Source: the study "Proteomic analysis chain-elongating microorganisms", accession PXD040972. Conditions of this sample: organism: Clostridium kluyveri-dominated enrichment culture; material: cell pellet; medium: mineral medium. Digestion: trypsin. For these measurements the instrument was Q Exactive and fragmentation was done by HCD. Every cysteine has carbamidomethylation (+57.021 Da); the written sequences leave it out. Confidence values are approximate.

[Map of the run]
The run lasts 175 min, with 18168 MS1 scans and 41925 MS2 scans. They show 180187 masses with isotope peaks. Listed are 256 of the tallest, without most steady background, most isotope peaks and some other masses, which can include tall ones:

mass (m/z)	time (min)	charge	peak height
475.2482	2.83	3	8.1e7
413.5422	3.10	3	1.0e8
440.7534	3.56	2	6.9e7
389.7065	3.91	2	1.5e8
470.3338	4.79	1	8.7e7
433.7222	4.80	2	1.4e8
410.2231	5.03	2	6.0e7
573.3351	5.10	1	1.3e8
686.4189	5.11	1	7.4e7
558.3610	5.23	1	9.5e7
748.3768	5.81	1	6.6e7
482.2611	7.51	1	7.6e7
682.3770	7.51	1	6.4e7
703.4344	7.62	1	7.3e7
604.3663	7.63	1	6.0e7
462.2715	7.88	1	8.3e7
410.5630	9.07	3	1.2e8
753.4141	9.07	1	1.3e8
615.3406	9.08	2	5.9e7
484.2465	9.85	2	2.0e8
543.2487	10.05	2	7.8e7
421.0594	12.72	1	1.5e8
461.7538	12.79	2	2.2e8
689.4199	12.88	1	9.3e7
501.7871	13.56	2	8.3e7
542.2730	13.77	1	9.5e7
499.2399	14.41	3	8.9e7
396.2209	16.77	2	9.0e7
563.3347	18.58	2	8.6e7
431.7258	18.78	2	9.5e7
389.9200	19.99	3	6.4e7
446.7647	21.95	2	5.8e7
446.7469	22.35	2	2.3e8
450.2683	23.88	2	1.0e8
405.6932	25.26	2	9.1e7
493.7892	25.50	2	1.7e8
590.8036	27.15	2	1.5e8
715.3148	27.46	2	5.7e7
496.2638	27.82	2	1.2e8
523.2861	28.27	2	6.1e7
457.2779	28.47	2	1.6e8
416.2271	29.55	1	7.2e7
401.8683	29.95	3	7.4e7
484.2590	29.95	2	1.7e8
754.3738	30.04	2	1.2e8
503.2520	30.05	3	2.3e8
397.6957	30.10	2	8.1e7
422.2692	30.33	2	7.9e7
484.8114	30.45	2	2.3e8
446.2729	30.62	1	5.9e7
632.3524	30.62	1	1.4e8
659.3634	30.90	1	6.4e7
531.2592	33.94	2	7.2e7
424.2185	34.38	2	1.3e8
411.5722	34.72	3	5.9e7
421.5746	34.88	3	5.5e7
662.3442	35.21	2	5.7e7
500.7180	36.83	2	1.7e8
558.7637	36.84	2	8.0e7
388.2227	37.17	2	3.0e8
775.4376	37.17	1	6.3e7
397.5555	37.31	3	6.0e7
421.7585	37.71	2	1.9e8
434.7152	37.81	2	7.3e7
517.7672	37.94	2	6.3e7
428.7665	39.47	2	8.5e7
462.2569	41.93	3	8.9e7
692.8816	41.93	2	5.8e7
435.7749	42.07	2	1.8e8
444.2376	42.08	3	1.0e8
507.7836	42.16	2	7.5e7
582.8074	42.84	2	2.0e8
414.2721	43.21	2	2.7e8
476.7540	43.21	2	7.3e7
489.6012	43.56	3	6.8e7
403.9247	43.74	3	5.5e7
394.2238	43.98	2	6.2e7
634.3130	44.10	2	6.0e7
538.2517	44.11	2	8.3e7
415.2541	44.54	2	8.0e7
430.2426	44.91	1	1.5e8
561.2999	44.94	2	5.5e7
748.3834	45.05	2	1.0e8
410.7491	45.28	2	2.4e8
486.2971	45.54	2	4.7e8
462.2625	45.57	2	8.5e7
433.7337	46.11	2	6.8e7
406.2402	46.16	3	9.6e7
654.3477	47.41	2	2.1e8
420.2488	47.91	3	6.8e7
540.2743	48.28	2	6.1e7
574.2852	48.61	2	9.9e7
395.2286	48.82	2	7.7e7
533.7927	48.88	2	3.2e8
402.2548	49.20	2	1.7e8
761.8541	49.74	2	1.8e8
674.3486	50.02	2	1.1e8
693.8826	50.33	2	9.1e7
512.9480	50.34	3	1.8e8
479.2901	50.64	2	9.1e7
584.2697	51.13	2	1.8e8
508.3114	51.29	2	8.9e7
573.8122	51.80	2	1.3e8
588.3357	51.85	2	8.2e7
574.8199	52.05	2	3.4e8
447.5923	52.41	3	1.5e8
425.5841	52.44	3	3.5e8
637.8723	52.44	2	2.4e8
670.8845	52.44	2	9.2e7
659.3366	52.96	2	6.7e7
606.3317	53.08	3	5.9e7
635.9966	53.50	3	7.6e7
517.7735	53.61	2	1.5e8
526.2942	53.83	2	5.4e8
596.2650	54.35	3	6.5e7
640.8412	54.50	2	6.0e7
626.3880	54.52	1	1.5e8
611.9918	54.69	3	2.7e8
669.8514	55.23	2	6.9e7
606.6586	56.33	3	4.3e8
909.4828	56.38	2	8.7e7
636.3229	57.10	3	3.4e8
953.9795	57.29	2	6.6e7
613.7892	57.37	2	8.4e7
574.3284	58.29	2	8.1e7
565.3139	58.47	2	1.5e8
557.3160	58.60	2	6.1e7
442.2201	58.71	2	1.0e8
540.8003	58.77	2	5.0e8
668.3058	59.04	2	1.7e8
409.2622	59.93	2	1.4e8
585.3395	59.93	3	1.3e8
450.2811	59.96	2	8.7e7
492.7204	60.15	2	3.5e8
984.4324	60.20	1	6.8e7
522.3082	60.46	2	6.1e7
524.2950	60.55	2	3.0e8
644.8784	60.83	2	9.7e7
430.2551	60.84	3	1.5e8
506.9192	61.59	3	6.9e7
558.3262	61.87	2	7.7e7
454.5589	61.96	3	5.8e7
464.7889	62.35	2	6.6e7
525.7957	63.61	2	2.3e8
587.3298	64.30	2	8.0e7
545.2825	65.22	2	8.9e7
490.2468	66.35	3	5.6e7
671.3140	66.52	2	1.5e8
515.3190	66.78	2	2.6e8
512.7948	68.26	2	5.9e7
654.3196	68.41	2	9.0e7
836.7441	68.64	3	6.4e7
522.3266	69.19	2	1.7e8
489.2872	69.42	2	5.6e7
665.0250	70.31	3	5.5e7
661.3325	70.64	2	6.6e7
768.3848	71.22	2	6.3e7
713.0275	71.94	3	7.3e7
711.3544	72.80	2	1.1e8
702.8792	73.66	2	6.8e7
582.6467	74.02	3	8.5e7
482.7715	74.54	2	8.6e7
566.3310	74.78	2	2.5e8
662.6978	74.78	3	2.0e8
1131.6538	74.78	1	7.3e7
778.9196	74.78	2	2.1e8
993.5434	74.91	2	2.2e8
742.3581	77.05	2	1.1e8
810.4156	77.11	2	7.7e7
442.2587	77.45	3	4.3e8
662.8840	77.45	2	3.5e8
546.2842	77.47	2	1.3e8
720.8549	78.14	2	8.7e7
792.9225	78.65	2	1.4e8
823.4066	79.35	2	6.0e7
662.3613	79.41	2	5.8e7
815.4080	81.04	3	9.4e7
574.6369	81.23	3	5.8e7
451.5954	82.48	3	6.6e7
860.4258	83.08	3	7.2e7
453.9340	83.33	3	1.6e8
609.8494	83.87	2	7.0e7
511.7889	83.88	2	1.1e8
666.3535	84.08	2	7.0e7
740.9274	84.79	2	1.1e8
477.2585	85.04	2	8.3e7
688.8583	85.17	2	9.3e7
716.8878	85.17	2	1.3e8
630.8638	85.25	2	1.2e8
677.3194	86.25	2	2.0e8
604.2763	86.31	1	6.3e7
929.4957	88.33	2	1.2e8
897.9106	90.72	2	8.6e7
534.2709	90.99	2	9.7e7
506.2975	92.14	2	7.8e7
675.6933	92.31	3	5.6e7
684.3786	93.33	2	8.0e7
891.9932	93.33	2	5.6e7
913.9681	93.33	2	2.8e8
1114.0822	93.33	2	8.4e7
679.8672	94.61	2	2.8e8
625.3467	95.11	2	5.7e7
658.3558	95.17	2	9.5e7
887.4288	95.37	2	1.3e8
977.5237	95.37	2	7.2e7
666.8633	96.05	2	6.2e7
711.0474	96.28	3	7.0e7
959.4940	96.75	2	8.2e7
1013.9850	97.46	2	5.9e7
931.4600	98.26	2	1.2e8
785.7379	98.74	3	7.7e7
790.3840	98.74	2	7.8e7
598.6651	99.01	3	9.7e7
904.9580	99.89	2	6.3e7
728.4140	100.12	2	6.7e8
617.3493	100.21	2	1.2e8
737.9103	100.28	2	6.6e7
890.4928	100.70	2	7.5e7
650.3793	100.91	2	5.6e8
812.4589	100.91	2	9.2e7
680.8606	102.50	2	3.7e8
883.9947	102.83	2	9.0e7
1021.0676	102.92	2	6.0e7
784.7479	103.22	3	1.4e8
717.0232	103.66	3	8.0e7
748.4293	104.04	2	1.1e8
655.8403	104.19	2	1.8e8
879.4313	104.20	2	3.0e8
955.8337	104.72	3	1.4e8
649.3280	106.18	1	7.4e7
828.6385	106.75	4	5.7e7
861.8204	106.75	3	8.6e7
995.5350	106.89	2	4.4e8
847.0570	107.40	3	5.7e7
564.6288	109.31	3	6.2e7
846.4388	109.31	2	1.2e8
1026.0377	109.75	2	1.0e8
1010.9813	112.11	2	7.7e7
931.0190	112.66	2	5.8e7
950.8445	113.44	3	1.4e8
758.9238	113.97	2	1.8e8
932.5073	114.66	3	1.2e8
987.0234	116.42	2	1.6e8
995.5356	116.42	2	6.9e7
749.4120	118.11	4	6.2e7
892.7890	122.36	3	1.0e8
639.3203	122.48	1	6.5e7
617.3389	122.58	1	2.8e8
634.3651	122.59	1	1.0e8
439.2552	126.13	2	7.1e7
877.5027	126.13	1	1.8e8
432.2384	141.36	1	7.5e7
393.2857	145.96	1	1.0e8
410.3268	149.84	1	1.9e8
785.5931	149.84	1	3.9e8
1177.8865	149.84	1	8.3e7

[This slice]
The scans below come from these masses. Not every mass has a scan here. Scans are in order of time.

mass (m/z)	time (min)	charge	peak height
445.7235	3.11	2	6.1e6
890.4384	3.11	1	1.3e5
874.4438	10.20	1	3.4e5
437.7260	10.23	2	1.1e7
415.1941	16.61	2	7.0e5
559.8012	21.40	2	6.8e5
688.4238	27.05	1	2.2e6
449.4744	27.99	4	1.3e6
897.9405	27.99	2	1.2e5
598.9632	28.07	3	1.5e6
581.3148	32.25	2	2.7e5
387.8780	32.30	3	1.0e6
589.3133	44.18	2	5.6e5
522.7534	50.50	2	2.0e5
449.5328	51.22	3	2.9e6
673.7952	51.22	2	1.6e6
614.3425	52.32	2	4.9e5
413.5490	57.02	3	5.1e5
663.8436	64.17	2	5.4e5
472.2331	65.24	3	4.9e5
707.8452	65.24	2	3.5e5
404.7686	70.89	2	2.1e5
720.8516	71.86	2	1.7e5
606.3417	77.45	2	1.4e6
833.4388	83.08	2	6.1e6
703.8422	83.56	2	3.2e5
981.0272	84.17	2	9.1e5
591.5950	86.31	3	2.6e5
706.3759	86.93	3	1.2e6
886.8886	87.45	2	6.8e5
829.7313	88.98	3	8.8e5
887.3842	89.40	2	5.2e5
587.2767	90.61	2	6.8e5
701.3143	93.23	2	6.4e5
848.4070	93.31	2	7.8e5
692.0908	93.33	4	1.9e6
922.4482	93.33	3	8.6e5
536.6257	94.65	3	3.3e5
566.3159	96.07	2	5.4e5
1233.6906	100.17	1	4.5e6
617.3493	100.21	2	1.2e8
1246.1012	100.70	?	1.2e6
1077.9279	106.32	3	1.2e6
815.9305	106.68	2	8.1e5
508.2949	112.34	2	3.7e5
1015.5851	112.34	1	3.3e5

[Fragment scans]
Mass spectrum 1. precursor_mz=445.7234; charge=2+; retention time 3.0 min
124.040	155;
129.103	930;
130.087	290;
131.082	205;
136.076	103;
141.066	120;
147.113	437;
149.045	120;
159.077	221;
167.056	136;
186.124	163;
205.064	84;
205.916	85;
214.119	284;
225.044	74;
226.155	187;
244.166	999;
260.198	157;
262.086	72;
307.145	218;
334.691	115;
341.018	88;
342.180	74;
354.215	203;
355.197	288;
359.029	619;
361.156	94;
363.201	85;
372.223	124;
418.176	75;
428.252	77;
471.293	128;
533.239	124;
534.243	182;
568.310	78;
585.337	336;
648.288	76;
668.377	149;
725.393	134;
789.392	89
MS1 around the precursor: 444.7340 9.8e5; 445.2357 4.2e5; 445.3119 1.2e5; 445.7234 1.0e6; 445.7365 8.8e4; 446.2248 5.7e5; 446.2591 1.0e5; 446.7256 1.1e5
Best candidate: TGM[Oxidation]NVQPK [confident, 99%]
Interpreted peaks:
244.17: y2
129.10: y1-H2O
147.11: y1
585.34: y5
130.09: y1-NH3
355.20: y3-NH3
214.12: internal-NV
159.08: b2
131.08: a2
354.22: y3-H2O
226.16: y2-H2O
186.12: internal-NV-CO
668.38: y6-CH4SO
725.39: y7-CH4SO
471.29: y4
372.22: y3
141.07: b2-H2O
361.16: internal-M[Oxidation]NV
789.39: y7
205.06: internal-GM[Oxidation]
568.31: y5-NH3
418.18: internal-GM[Oxidation]NV
342.18: internal-NVQ
262.09: internal-M[Oxidation]N

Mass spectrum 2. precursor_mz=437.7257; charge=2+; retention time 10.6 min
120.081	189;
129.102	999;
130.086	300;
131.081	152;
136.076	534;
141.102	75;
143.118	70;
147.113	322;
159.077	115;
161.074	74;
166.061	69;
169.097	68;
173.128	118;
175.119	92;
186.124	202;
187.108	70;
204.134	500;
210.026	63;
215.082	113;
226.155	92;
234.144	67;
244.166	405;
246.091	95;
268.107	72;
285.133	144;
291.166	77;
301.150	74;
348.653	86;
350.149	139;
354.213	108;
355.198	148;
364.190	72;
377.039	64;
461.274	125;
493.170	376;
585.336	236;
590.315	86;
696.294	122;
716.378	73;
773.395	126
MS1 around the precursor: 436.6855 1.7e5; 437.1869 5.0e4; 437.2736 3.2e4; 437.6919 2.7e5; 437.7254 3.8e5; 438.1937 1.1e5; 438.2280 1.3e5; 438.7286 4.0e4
Against scan 1, this peptide measures about 16.00 Da lighter. Shared peaks include that scan's b2, y1, y2 and y5. Shifted by that mass: scan 1's y7 to 773.40.
Best candidate: TGMNVQPK [confident, 99%]
Interpreted peaks:
129.10: y1-H2O
244.17: y2
147.11: y1
130.09: y1-NH3
585.34: y5
131.08: a2
355.20: y3-NH3
773.40: y7
159.08: b2
354.21: y3-H2O
226.16: y2-H2O
716.38: y6

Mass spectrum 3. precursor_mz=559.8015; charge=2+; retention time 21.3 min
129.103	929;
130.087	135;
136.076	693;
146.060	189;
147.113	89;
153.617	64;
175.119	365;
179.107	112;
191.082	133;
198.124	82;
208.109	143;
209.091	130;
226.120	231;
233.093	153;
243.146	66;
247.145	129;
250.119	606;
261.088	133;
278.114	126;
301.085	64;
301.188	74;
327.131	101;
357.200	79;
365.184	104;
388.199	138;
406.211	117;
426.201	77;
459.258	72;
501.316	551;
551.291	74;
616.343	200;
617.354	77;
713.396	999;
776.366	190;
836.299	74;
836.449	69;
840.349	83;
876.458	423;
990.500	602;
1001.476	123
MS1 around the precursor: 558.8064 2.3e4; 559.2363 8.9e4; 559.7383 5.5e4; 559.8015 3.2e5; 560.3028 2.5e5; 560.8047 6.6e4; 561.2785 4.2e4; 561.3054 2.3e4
Best candidate: KNYPDNVIR [confident, 99%]
Interpreted peaks:
713.40: y6
136.08: Imm-Y
250.12: internal-NY-CO
990.50: y8
501.32: y4
876.46: y7
175.12: y1
226.12: b2-NH3
616.34: y5
388.20: b3-H2O
278.11: internal-NY
406.21: b3
327.13: internal-PDN
357.20: y6^2
426.20: internal-PDNV
551.29: parent-NH3^2
243.15: b2

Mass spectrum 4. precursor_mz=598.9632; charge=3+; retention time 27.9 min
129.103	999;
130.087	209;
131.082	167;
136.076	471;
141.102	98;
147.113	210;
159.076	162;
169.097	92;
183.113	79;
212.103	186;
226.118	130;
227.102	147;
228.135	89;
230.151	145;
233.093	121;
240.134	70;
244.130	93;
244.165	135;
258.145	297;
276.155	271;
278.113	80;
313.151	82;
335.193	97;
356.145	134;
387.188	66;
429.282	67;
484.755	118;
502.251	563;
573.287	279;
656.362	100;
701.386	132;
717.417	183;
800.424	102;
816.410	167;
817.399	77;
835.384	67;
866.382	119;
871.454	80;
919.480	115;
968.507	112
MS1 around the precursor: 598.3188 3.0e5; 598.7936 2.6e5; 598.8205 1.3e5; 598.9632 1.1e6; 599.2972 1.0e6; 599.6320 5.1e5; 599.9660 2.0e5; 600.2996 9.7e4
Best candidate: ASATKYDEIDKAPEEK [confident, 99%]
Interpreted peaks:
129.10: y1-H2O
502.25: y4
136.08: Imm-Y
258.15: y2-H2O
573.29: y5
276.16: y2
147.11: y1
130.09: y1-NH3
212.10: b3-H2O
131.08: a2
816.41: y7
159.08: b2
227.10: internal-PE
230.15: internal-TK
356.15: internal-PEE
701.39: y6
866.38: b8
141.10: internal-AP-CO
244.13: internal-DK
169.10: internal-AP
313.15: b4-H2O
387.19: y3-H2O

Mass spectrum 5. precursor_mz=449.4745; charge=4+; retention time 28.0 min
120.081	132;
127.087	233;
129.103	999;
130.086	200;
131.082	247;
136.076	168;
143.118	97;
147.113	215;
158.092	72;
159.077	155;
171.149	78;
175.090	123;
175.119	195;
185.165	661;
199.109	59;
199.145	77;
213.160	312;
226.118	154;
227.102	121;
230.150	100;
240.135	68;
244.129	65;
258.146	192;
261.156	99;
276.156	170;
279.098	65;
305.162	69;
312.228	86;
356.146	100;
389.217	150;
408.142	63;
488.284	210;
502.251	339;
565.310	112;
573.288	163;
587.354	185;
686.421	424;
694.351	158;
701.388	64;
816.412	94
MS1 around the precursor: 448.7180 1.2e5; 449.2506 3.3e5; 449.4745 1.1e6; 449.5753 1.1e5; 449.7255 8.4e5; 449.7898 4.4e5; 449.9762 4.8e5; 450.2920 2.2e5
The same neutral mass as scan 4, at another charge and at about the same time. Shared peaks include scan 4's b2, y1, y2, y4, y5, y6 and y7.
Best candidate: ASATKYDEIDKAPEEK [fairly confident, 90%]
Interpreted peaks:
129.10: y1-H2O
502.25: y4
131.08: a2
147.11: y1
130.09: y1-NH3
258.15: y2-H2O
276.16: y2
136.08: Imm-Y
573.29: y5
159.08: b2
356.15: internal-PEE
816.41: y7
701.39: y6
408.14: internal-YDE

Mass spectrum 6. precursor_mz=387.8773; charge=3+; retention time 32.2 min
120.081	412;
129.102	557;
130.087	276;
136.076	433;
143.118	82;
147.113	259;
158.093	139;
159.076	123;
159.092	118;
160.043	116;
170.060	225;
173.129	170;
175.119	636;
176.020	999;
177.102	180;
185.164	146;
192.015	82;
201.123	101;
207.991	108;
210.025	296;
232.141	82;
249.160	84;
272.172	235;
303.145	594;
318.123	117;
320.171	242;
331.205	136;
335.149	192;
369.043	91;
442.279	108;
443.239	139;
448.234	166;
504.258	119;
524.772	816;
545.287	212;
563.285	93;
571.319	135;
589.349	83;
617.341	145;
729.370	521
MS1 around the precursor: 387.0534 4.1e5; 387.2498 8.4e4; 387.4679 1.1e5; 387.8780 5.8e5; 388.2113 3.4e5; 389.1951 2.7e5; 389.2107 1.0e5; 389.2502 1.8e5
Best candidate: IYRPSPLCR [confident, 99%]
Interpreted peaks:
524.77: y8^2
175.12: y1
729.37: y6
136.08: Imm-Y
545.29: y4
335.15: y2
448.23: y3
617.34: b5
158.09: y1-NH3
443.24: y7^2
504.26: internal-YRPS
318.12: y2-NH3
249.16: a2
589.35: a5

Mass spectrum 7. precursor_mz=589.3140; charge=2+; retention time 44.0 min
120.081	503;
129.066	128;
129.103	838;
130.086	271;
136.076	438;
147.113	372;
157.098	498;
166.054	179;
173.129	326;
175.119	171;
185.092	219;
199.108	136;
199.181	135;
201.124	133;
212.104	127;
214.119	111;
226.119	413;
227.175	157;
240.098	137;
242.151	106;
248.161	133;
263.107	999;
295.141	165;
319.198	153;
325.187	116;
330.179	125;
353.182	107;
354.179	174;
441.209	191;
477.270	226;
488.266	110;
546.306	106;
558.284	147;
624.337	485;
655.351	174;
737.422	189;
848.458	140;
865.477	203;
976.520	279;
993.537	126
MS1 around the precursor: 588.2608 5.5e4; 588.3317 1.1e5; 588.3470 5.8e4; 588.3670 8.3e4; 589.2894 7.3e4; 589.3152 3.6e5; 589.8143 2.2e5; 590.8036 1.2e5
Best candidate: SPQQIFGTATK [confident, 99%]
Interpreted peaks:
129.10: y1-H2O
120.08: Imm-F
157.10: a2
624.34: y6
226.12: internal-PQ
147.11: y1
976.52: y9-NH3
130.09: y1-NH3
477.27: y5
185.09: b2
865.48: y8
441.21: b4
737.42: y7
354.18: internal-PQQ
295.14: b3-H2O
319.20: y3
848.46: y8-NH3
248.16: y2
993.54: y9
488.27: y9-H2O^2
242.15: internal-QI

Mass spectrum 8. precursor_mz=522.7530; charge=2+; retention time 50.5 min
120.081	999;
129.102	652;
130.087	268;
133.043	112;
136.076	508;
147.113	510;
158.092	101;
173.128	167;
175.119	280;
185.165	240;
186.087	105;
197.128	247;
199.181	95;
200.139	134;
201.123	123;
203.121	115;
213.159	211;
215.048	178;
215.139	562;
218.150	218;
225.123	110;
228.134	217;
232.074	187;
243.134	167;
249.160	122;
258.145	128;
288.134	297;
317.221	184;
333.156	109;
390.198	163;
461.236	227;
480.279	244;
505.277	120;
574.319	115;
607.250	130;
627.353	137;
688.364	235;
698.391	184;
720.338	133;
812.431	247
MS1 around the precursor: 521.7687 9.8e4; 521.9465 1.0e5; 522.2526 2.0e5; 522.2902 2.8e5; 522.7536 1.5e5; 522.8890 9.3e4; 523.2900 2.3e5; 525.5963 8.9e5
Best candidate: ACNAFYGLK as its M+1 isotope [confident, 99%]
Interpreted peaks:
120.08: Imm-F
129.10: y1-H2O
147.11: y1
136.08: Imm-Y
130.09: y1-NH3
812.43: y7
480.28: y4
232.07: b2
317.22: y3
698.39: y6
627.35: y5
133.04: Imm-C(cam)
333.16: internal-NAF

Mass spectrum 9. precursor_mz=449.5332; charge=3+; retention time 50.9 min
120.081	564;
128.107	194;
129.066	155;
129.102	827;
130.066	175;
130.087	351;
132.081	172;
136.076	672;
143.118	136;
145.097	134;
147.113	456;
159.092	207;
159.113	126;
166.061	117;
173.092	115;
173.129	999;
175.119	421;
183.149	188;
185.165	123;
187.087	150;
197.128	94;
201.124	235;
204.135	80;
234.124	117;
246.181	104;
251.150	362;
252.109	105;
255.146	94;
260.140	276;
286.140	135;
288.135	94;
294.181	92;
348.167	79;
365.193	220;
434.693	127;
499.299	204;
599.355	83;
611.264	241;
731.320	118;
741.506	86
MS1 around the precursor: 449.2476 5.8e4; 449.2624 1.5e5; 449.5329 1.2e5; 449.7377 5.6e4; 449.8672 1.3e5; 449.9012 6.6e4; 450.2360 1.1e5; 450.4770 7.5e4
Best candidate: SIYDHCYNFK [confident, 99%]
Interpreted peaks:
173.13: a2
129.10: y1-H2O
136.08: Imm-Y
120.08: Imm-F
147.11: y1
130.09: y1-NH3
201.12: b2
434.69: y6^2
731.32: y5
294.18: y2

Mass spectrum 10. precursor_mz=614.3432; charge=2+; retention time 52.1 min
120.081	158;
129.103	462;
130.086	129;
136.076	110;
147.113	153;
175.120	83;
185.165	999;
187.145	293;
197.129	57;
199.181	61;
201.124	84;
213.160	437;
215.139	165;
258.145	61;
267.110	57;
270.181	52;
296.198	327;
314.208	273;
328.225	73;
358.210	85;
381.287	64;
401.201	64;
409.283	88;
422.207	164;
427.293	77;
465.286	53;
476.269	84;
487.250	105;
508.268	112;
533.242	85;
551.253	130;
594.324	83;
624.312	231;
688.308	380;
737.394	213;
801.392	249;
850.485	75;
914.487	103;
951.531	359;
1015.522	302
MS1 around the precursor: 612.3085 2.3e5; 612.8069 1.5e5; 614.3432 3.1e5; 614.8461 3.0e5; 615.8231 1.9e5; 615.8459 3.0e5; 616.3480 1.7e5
Best candidate: LVTLLHEM[Oxidation]QK [confident, 99%]
Interpreted peaks:
185.17: a2
129.10: y1-H2O
213.16: b2
688.31: y5
951.53: y8-CH4SO
296.20: b3-H2O
1015.52: y8
187.15: internal-TL-CO
314.21: b3
801.39: y6
624.31: y5-CH4SO
737.39: y6-CH4SO
215.14: internal-TL
422.21: y3
147.11: y1
551.25: y4
130.09: y1-NH3
508.27: y8^2
487.25: y4-CH4SO
914.49: y7
409.28: b4-H2O
358.21: y3-CH4SO
533.24: y4-H2O
476.27: y8-CH4SO^2
201.12: internal-VT
427.29: b4
850.49: y7-CH4SO
328.23: internal-TLL
401.20: y6^2
258.15: y2-NH3
267.11: internal-HE
197.13: internal-TL-H2O
465.29: internal-TLLH

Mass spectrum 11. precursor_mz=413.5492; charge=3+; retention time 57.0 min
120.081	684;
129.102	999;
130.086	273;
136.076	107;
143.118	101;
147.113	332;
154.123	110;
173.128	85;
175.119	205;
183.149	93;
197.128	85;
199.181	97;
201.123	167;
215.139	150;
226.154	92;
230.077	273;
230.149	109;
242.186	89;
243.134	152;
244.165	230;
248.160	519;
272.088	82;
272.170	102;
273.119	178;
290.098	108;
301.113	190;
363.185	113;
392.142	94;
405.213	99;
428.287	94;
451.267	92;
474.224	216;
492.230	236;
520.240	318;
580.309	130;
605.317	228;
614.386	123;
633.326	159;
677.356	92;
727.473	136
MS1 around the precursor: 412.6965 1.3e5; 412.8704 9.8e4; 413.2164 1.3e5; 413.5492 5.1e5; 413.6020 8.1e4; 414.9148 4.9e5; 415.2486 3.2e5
Best candidate: KFEDILEDTK as its M+1 isotope [confident, 99%]
Interpreted peaks:
129.10: y1-H2O
120.08: Imm-F
248.16: y2
147.11: y1
520.24: b4
130.09: y1-NH3
492.23: y4
605.32: y5
474.22: y4-H2O
633.33: b5
243.13: internal-LE
215.14: internal-LE-CO
363.19: y3
230.15: y2-H2O
405.21: b3
392.14: internal-FED

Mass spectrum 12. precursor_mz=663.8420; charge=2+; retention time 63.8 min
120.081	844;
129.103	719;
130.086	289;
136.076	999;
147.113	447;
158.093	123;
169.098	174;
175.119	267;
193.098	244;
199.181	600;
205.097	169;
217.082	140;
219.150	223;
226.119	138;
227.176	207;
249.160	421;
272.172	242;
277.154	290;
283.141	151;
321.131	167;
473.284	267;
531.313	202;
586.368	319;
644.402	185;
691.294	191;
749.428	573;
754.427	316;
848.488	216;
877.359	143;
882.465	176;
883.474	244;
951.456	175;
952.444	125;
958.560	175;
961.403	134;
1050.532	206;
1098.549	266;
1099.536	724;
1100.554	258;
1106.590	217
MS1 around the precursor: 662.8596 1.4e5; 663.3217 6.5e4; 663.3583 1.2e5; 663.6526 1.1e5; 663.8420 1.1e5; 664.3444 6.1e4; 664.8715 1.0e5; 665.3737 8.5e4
Best candidate: GYSGNVYIINAR [confident, 99%]
Interpreted peaks:
136.08: Imm-Y
749.43: y6
586.37: y5
175.12: y1
473.28: y4
193.10: a2
1106.59: y10
848.49: y7
158.09: y1-NH3

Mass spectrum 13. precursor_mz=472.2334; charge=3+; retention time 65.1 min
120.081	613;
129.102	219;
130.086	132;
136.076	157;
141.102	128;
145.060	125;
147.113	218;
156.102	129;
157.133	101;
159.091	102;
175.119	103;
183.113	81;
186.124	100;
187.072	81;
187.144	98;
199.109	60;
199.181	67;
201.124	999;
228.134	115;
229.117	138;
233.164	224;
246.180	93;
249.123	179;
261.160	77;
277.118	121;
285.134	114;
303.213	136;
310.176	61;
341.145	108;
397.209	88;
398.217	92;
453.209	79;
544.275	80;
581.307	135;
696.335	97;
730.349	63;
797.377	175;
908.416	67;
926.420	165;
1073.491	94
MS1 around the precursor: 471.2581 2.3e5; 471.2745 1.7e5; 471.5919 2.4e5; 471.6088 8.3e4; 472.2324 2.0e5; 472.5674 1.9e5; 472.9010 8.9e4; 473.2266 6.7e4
Best candidate: DIIFETDYDRK [confident, 99%]
Interpreted peaks:
201.12: a2
120.08: Imm-F
233.16: internal-IF-CO
129.10: y1-H2O
147.11: y1
249.12: internal-FE-CO
797.38: y6
926.42: y7
136.08: Imm-Y
229.12: b2
303.21: y2
581.31: y4
130.09: y1-NH3
277.12: internal-FE
696.34: y5
1073.49: y8
261.16: internal-IF
908.42: y7-H2O

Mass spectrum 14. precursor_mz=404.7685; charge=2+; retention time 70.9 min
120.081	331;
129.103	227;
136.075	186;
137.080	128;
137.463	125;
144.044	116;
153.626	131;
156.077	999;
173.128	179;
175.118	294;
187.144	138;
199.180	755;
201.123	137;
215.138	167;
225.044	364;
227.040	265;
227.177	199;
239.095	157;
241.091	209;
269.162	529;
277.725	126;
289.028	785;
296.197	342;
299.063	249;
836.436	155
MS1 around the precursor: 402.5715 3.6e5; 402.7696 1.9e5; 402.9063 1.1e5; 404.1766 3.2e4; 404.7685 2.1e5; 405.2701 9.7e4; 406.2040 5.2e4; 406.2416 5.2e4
Best candidate: no peptide assigned

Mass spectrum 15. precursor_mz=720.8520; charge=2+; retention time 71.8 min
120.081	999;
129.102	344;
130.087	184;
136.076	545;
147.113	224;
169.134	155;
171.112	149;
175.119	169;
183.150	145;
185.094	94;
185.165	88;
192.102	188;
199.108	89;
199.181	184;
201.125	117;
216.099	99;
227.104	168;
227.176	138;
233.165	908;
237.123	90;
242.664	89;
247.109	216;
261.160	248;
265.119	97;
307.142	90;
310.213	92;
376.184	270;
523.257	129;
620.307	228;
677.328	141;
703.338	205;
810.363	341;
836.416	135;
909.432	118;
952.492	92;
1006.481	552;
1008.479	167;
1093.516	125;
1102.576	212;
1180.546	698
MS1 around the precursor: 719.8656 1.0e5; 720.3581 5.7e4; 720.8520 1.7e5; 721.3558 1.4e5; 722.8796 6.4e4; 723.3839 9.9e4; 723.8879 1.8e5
Best candidate: FISSPVATVCM[Oxidation]GR [fairly confident, 95%]
Interpreted peaks:
120.08: Imm-F
233.17: a2
1180.55: y11
1006.48: y9
810.36: y7
261.16: b2
175.12: y1
171.11: internal-VA
1093.52: y10
909.43: y8
201.13: internal-IS
185.09: internal-SP

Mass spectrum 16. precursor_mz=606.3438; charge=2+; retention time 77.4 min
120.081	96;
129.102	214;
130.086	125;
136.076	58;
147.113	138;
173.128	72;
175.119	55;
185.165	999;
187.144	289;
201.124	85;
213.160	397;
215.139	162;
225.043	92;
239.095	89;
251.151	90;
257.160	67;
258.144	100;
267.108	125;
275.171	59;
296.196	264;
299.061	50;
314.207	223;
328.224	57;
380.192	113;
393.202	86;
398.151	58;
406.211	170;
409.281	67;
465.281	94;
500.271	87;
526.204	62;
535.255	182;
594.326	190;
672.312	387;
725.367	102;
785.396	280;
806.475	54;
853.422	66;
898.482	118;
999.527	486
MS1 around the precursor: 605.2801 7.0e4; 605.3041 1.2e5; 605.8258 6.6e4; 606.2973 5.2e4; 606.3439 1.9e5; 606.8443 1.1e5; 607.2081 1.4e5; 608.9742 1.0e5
Compared with scan 10, the neutral mass is about 16.00 Da lighter. Shared peaks include scan 10's b2, b3 and y1. Moved by the same mass, divided by the ion's charge: scan 10's y3 to 406.21, y4 to 535.26, y5 to 672.31, y6 to 785.40, y6^2 to 393.20.
Best candidate: LVTLLHEMQK [confident, 99%]
Interpreted peaks:
185.17: a2
999.53: y8
213.16: b2
672.31: y5
187.14: internal-TL-CO
785.40: y6
296.20: b3-H2O
314.21: b3
129.10: y1-H2O
535.26: y4
406.21: y3
215.14: internal-TL
147.11: y1
267.11: internal-HE
130.09: y1-NH3
898.48: y7
380.19: internal-LHE
258.14: y2-NH3
465.28: internal-TLLH
251.15: internal-LH
500.27: y8^2
393.20: y6^2
201.12: internal-VT
173.13: internal-VT-CO
257.16: y2-H2O
409.28: b4-H2O
526.20: internal-HEMQ
275.17: y2
398.15: internal-HEM
328.22: internal-TLL
806.48: b7

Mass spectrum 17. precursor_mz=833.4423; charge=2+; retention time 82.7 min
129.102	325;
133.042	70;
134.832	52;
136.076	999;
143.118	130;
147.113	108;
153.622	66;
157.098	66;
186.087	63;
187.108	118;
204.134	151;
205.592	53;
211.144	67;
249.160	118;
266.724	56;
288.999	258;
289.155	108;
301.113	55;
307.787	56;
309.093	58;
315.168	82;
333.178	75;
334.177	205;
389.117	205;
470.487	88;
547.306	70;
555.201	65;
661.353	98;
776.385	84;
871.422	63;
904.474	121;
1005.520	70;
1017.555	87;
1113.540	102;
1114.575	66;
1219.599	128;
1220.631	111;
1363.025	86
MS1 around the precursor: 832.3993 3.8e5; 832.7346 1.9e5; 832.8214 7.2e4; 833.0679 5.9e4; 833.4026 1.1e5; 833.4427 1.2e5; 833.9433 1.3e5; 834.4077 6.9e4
Best candidate: GLYIDSIKDNLTEGK [confident, 99%]
Interpreted peaks:
136.08: Imm-Y
129.10: y1-H2O
334.18: b3
204.13: y2
143.12: a2
1219.60: y11
904.47: y8
187.11: y2-NH3
147.11: y1
661.35: y6
1017.56: y9
776.39: y7
315.17: y3-H2O
333.18: y3
1005.52: b9
547.31: y5

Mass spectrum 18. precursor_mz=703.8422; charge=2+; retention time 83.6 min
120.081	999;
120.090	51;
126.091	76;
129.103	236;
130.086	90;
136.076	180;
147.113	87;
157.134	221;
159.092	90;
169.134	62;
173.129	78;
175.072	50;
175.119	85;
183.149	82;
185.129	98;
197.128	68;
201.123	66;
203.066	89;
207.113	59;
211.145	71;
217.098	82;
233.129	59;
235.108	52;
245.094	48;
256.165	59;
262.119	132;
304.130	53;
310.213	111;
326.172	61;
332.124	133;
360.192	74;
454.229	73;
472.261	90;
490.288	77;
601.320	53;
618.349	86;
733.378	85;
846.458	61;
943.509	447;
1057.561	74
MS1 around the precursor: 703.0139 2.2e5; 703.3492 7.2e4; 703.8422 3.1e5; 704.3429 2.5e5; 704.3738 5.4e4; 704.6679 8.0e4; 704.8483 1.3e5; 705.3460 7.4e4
Best candidate: DSFNPLDQTLEK [confident, 99%]
Interpreted peaks:
120.08: Imm-F
943.51: y8
129.10: y1-H2O
332.12: b3-H2O
262.12: internal-FN
472.26: y8^2
130.09: y1-NH3
203.07: b2
147.11: y1
618.35: y5
733.38: y6
217.10: internal-SF-H2O
183.15: internal-PL-CO
490.29: y4
1057.56: y9
454.23: internal-PLDQ
211.15: internal-PL
846.46: y7
326.17: internal-PLD
207.11: internal-SF-CO
601.32: y5-NH3
235.11: internal-SF
175.07: a2

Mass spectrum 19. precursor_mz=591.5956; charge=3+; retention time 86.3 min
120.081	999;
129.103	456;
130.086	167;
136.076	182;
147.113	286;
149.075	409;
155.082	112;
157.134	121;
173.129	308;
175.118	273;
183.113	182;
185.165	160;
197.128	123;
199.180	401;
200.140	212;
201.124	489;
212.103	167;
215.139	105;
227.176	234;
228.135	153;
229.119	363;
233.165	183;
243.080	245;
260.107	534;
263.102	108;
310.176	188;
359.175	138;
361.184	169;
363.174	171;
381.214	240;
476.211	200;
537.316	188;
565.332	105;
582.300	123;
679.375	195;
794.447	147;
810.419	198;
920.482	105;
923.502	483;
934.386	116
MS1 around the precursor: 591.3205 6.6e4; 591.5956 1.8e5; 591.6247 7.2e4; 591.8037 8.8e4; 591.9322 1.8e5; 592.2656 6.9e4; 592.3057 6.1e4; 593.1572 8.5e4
Best candidate: AGDFTFSIDGTNADADR [fairly confident, 90%]
Interpreted peaks:
120.08: Imm-F
175.12: y1
476.21: y4
361.18: y3
934.39: y9

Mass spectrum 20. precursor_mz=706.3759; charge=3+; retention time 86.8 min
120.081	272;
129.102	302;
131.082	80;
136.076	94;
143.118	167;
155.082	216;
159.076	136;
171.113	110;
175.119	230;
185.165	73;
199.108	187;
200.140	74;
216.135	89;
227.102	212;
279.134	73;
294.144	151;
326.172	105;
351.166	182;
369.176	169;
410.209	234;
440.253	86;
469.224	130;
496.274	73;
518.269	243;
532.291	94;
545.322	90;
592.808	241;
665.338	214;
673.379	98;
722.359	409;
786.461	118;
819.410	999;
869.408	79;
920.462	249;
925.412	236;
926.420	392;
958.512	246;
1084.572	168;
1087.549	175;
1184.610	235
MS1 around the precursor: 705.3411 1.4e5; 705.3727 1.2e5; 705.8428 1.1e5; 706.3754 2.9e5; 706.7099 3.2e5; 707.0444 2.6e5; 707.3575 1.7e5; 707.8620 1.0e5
Best candidate: AKFGQPEVGLGITPGFGGTQR [fairly confident, 90%]
Interpreted peaks:
819.41: y8
722.36: y7
120.08: Imm-F
920.46: y9
518.27: y5
410.21: y8^2
175.12: y1
155.08: internal-PG
665.34: y6
227.10: internal-PE
199.11: internal-TP
1084.57: b11
143.12: internal-GL-CO
159.08: internal-GT
171.11: internal-GL
326.17: internal-PEV
532.29: b5
131.08: internal-GT-CO
200.14: b2
496.27: internal-PEVGL

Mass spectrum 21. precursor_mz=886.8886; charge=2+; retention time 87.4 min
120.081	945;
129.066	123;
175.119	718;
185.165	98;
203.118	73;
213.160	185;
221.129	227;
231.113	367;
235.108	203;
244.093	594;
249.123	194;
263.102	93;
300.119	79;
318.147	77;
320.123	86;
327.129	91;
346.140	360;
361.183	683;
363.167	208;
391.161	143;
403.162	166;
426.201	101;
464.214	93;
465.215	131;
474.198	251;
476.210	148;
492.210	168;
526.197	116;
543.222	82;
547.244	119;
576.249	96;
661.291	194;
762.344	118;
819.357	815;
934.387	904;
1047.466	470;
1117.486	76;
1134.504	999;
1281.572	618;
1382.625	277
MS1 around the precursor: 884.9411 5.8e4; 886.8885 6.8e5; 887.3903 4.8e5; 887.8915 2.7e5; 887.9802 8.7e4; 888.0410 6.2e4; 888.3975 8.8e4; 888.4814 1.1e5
The same neutral mass as scan 19, at another charge. Shared peaks include scan 19's y1, y3, y4 and y9.
Best candidate: AGDFTFSIDGTNADADR [confident, 99%]
Interpreted peaks:
1134.50: y11
120.08: Imm-F
934.39: y9
819.36: y8
175.12: y1
361.18: y3
1281.57: y12
244.09: b3
1047.47: y10
231.11: internal-FT-H2O
1382.63: y13
474.20: b5-H2O
221.13: internal-FT-CO
363.17: a4
235.11: internal-FS
661.29: y6
249.12: internal-FT
492.21: b5
476.21: y4
391.16: b4
129.07: b2
547.24: y5
762.34: y7
464.21: a5
263.10: internal-DF
320.12: internal-GDF
1117.49: y11-NH3

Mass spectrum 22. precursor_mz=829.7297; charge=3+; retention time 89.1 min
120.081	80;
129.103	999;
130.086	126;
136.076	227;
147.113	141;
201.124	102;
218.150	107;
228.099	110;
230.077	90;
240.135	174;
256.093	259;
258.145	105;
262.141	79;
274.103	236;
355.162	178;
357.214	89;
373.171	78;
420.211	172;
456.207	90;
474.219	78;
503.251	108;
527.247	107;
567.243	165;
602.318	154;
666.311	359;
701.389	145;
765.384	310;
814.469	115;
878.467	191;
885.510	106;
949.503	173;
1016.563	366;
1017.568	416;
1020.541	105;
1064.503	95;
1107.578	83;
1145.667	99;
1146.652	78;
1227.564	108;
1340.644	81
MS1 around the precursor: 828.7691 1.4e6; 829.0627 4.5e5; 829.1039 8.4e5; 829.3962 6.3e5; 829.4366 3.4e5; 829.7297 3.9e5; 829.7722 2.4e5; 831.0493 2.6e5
Best candidate: KETNTPM[Oxidation]NISEAGISREDFMAK as its M+2 isotope [doubtful, 25%]; KETNTPMNISEAGISREDFM[Oxidation]AK as its M+2 isotope [doubtful, 20%]; KETN[Deamidated]TPM[Oxidation]NISEAGISREDFMAK as its M+1 isotope [doubtful, 10%]
Interpreted peaks under the best match:
129.10: y1-H2O
240.14: b2-H2O
147.11: y1
130.09: y1-NH3
218.15: y2
258.15: b2
201.12: y2-NH3
456.21: b4-NH3
120.08: Imm-F

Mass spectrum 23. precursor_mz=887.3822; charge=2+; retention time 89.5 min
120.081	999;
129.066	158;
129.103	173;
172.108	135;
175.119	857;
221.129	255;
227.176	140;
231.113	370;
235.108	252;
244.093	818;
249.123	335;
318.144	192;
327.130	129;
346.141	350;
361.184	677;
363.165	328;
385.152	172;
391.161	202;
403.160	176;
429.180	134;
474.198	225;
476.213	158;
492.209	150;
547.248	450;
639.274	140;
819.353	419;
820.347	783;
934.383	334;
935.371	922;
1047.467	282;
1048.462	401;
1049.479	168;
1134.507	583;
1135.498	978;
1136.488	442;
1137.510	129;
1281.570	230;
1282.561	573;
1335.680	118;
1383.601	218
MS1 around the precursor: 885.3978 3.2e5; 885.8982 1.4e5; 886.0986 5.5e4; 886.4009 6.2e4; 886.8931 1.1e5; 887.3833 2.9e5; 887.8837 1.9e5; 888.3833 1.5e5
Compared with scan 19, the neutral mass is about 0.98 Da heavier. The peaks in common include scan 19's y1, y3 and y4. Moved by the same mass: that scan's y9 to 935.37.
Best candidate: AGDFTFSIDGTN[Deamidated]ADADR [confident, 98%]
Interpreted peaks:
120.08: Imm-F
1135.50: y11
935.37: y9
175.12: y1
244.09: b3
820.35: y8
361.18: y3
1282.56: y12
547.25: y5
1048.46: y10
231.11: internal-FT-H2O
249.12: internal-FT
363.17: a4
221.13: internal-FT-CO
235.11: internal-FS
474.20: b5-H2O
1383.60: y13
391.16: b4
476.21: y4
129.07: b2
492.21: b5
639.27: b6

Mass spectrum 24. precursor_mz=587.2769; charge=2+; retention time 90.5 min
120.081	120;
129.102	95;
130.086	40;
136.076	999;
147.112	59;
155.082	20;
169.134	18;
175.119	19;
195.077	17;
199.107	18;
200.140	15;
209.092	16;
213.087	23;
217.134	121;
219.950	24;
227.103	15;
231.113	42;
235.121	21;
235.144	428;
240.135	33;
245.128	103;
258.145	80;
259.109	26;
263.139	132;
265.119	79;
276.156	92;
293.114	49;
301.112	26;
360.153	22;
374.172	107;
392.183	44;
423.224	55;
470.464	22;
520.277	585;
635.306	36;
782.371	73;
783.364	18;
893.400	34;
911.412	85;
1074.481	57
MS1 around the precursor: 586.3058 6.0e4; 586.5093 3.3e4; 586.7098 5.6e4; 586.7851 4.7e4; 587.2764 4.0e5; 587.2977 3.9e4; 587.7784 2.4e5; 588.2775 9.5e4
Best candidate: VYEFDPFEK [confident, 99%]
Interpreted peaks:
136.08: Imm-Y
520.28: y4
235.14: a2
263.14: b2
120.08: Imm-F
374.17: b3-H2O
245.13: b2-H2O
129.10: y1-H2O
276.16: y2
911.41: y7
258.15: y2-H2O
265.12: internal-YE-CO
782.37: y6
147.11: y1
1074.48: y8
423.22: y3
293.11: internal-YE
392.18: b3
130.09: y1-NH3
635.31: y5
893.40: y7-H2O
213.09: internal-DP
360.15: internal-FDP

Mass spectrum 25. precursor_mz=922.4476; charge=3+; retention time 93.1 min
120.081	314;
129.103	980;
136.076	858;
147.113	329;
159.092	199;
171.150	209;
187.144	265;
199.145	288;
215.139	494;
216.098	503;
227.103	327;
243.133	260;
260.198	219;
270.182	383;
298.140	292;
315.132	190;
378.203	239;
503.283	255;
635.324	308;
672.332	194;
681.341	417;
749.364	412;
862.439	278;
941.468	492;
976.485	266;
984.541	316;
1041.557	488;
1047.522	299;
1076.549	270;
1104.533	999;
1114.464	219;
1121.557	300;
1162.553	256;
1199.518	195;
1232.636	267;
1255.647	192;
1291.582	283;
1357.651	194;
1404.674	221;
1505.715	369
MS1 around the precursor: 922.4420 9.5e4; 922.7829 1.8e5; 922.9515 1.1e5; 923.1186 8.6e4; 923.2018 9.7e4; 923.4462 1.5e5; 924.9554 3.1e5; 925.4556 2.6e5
Best candidate: LELDRENAYKELEDANINNTCLK [confident, 99%]
Interpreted peaks:
1104.53: b9
129.10: y1-H2O
136.08: Imm-Y
216.10: internal-NT
215.14: a2
941.47: b8
681.34: b11^2
749.36: y6
147.11: y1
635.32: y5
1047.52: y9
1291.58: y11
862.44: y7
1232.64: b10
976.49: y8
243.13: b2
1162.55: y10
1404.67: y12
260.20: y2
672.33: b11-H2O^2
315.13: internal-ENA

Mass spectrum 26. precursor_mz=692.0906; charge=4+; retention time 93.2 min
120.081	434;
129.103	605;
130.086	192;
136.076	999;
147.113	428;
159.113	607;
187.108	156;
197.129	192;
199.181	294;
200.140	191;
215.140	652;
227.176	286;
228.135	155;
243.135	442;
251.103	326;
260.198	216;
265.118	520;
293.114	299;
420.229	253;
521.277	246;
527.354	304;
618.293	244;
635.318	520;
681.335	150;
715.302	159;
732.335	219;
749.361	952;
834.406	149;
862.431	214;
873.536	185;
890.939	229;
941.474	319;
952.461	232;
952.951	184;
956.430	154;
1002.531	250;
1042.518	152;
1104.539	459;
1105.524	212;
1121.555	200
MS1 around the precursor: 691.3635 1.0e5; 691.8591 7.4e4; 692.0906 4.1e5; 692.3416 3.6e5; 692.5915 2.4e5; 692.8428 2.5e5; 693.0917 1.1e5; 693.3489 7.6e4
The same neutral mass as scan 25, in a different charge state and at about the same time. Shared peaks include scan 25's b8, b9, b11^2, y1, y2, y5, y6 and y7.
Best candidate: LELDRENAYKELEDANINNTCLK [confident, 99%]
Interpreted peaks:
136.08: Imm-Y
749.36: y6
215.14: a2
129.10: y1-H2O
635.32: y5
1104.54: b9
243.14: b2
147.11: y1
941.47: b8
420.23: y3
521.28: y4
618.29: y5-NH3
952.46: b16^2
732.34: y6-NH3
260.20: y2
862.43: y7
130.09: y1-NH3
200.14: internal-NI-CO
228.14: internal-NI
681.34: b11^2

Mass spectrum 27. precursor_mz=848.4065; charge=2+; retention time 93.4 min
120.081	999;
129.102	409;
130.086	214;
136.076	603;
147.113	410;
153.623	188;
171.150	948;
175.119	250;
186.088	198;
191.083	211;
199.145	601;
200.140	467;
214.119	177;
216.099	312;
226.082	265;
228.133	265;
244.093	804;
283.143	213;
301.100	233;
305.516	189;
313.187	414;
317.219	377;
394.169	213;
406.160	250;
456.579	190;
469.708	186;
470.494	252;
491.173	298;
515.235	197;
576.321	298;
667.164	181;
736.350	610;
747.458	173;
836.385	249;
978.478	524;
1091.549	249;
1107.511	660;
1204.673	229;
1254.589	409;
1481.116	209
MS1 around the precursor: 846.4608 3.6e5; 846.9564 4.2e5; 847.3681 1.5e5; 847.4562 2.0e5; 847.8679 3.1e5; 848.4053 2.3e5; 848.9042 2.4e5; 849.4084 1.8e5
Best candidate: VVNEFEEICCVAVK [confident, 99%]
Interpreted peaks:
120.08: Imm-F
171.15: a2
244.09: internal-NE
1107.51: y9
736.35: y6
199.15: b2
978.48: y8
313.19: b3
147.11: y1
1254.59: y10
129.10: y1-H2O
317.22: y3
216.10: internal-NE-CO
576.32: y5
491.17: internal-CCVA
226.08: internal-NE-H2O
406.16: internal-EFE
130.09: y1-NH3
214.12: internal-VN

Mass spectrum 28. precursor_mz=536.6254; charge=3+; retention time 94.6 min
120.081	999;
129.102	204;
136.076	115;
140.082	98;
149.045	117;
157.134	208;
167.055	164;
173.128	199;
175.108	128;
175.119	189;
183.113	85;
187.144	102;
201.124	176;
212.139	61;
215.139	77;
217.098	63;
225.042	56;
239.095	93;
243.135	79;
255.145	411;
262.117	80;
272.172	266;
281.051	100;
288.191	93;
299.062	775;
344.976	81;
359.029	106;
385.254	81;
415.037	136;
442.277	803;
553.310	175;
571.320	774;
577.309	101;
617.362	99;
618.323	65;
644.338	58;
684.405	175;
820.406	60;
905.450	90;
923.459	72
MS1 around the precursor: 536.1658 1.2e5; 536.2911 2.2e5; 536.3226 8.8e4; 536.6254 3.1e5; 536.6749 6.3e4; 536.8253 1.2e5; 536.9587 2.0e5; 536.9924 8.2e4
Best candidate: FNKLDFGTIEGLPR as its M+1 isotope [confident, 99%]
Interpreted peaks:
120.08: Imm-F
442.28: y4
571.32: y5
255.15: y2-NH3
272.17: y2
175.12: y1
553.31: y5-H2O
684.41: y6
187.14: internal-TI-CO
905.45: b8-H2O
385.25: y3
262.12: b2
243.14: internal-IE
215.14: internal-TI
923.46: b8
618.32: b5

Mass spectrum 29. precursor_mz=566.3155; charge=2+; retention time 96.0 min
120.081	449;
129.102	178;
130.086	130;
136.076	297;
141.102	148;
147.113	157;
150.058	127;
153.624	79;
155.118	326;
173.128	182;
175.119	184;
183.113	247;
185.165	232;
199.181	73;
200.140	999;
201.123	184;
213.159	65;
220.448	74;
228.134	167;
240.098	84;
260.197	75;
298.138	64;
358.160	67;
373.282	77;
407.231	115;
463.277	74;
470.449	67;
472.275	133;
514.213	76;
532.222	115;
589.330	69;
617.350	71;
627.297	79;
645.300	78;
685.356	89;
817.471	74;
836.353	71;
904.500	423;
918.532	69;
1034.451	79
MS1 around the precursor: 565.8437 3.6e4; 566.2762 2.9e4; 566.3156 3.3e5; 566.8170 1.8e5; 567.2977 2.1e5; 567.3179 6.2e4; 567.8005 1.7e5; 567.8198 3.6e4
Best candidate: NISSLEDLIK [fairly confident, 95%]
Interpreted peaks:
200.14: a2
904.50: y8
129.10: y1-H2O
228.13: b2
147.11: y1
130.09: y1-NH3
627.30: b6-NH3
373.28: y3
260.20: y2
817.47: y7
617.35: y5
358.16: internal-LED
298.14: b3-NH3

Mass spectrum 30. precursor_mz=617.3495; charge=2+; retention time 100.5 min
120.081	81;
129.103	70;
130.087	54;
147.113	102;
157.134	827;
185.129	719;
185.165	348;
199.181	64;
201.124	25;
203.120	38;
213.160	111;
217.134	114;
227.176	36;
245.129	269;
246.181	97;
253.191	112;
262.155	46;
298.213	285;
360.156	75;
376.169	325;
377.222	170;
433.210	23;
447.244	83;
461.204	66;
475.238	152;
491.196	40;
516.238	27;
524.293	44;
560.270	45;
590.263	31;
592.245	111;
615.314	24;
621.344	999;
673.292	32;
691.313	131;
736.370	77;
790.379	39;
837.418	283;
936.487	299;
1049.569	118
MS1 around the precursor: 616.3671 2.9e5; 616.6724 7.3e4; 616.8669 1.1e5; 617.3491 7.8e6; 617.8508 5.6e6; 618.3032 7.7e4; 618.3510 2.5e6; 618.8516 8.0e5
Best candidate: ALIVTDPFMVK [confident, 99%]
Interpreted peaks:
621.34: y5
157.13: a2
185.13: b2
185.17: internal-IV-CO
376.17: internal-PFM
936.49: y8
298.21: b3
837.42: y7
245.13: internal-PF
377.22: y3
475.24: internal-PFMV
1049.57: y9
217.13: internal-PF-CO
213.16: internal-IV
147.11: y1
246.18: y2
120.08: Imm-F
736.37: y6
360.16: internal-DPF
129.10: y1-H2O
461.20: internal-TDPF
199.18: internal-LI-CO
130.09: y1-NH3
524.29: y4
491.20: internal-DPFM
227.18: internal-LI
201.12: internal-VT

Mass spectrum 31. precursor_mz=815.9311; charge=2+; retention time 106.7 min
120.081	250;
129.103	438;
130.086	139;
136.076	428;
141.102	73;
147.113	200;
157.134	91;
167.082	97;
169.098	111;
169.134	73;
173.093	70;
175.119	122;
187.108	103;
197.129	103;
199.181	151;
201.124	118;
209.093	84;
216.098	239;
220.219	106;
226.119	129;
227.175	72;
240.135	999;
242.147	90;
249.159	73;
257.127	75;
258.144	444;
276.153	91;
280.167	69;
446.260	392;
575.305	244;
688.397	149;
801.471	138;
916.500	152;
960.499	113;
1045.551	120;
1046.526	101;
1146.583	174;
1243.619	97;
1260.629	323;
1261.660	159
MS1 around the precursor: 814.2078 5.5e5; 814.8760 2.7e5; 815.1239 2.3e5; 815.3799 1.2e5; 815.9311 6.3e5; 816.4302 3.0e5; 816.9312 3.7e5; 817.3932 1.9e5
Best candidate: GSLINTEDLIEGIEK [confident, 99%]
Interpreted peaks:
240.14: b3-H2O
258.14: b3
129.10: y1-H2O
446.26: y4
1260.63: y11
575.31: y5
216.10: internal-NT
147.11: y1
1146.58: y10
916.50: y8
199.18: internal-LI-CO
688.40: y6
130.09: y1-NH3
801.47: y7
1045.55: y9
201.12: internal-SL
1243.62: y11-NH3
276.15: y2
227.18: internal-LI

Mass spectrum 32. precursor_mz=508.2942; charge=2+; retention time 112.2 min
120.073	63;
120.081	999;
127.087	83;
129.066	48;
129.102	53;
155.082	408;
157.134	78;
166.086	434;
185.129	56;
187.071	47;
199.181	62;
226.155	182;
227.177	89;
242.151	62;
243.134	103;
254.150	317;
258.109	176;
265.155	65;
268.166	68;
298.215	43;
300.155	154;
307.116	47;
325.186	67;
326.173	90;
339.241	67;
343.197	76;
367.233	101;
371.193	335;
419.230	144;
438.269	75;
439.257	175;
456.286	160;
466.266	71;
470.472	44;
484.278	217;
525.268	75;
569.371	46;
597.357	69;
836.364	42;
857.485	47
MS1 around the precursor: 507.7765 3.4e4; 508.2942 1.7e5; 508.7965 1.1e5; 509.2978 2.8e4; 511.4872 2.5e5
Best candidate: IAGELLPGVF [fairly confident, 95%]
Interpreted peaks:
120.08: Imm-F
166.09: y1
155.08: internal-PG
371.19: b4
254.15: internal-PGV
484.28: b5
258.11: internal-AGE
456.29: a5
300.16: internal-GEL
419.23: y4
243.13: internal-EL
367.23: internal-LPGV
227.18: internal-LL
127.09: internal-PG-CO
157.13: a2
343.20: a4
466.27: b5-H2O
597.36: b6
268.17: internal-LPG
265.16: y2
199.18: internal-LL-CO
242.15: b3
185.13: b2
129.07: internal-AG
187.07: internal-GE
569.37: a6

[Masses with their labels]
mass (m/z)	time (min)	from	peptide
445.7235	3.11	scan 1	TGM[Oxidation]NVQPK
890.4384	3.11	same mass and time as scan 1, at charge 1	TGM[Oxidation]NVQPK
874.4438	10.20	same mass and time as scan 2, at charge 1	TGMNVQPK
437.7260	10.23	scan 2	TGMNVQPK
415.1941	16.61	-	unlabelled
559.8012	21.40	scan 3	KNYPDNVIR
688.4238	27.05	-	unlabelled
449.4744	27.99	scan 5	ASATKYDEIDKAPEEK
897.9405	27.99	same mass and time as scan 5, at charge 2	ASATKYDEIDKAPEEK
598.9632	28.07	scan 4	ASATKYDEIDKAPEEK
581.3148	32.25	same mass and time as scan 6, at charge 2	IYRPSPLCR
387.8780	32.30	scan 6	IYRPSPLCR
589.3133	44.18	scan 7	SPQQIFGTATK
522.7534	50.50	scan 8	ACNAFYGLK as its M+1 isotope
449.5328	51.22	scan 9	SIYDHCYNFK
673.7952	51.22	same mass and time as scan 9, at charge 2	SIYDHCYNFK
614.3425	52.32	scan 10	LVTLLHEM[Oxidation]QK
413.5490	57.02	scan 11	KFEDILEDTK as its M+1 isotope
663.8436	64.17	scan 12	GYSGNVYIINAR
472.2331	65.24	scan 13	DIIFETDYDRK
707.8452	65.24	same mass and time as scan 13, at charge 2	DIIFETDYDRK
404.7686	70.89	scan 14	unlabelled
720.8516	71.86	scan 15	FISSPVATVCM[Oxidation]GR
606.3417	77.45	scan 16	LVTLLHEMQK
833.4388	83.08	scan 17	GLYIDSIKDNLTEGK
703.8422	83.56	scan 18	DSFNPLDQTLEK
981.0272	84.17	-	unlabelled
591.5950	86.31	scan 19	AGDFTFSIDGTNADADR
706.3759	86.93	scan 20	AKFGQPEVGLGITPGFGGTQR
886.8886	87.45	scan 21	AGDFTFSIDGTNADADR
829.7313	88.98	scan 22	KETNTPM[Oxidation]NISEAGISREDFMAK as its M+2 isotope (only a guess)
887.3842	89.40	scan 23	AGDFTFSIDGTN[Deamidated]ADADR
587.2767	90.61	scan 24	VYEFDPFEK
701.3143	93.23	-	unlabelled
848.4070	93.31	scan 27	VVNEFEEICCVAVK
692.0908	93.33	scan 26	LELDRENAYKELEDANINNTCLK
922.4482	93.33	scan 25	LELDRENAYKELEDANINNTCLK
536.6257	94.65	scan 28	FNKLDFGTIEGLPR as its M+1 isotope
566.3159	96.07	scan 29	NISSLEDLIK
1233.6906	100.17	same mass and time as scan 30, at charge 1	ALIVTDPFMVK
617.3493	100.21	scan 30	ALIVTDPFMVK
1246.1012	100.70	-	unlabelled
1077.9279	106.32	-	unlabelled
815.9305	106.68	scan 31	GSLINTEDLIEGIEK
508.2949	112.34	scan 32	IAGELLPGVF
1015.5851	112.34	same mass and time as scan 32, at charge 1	IAGELLPGVF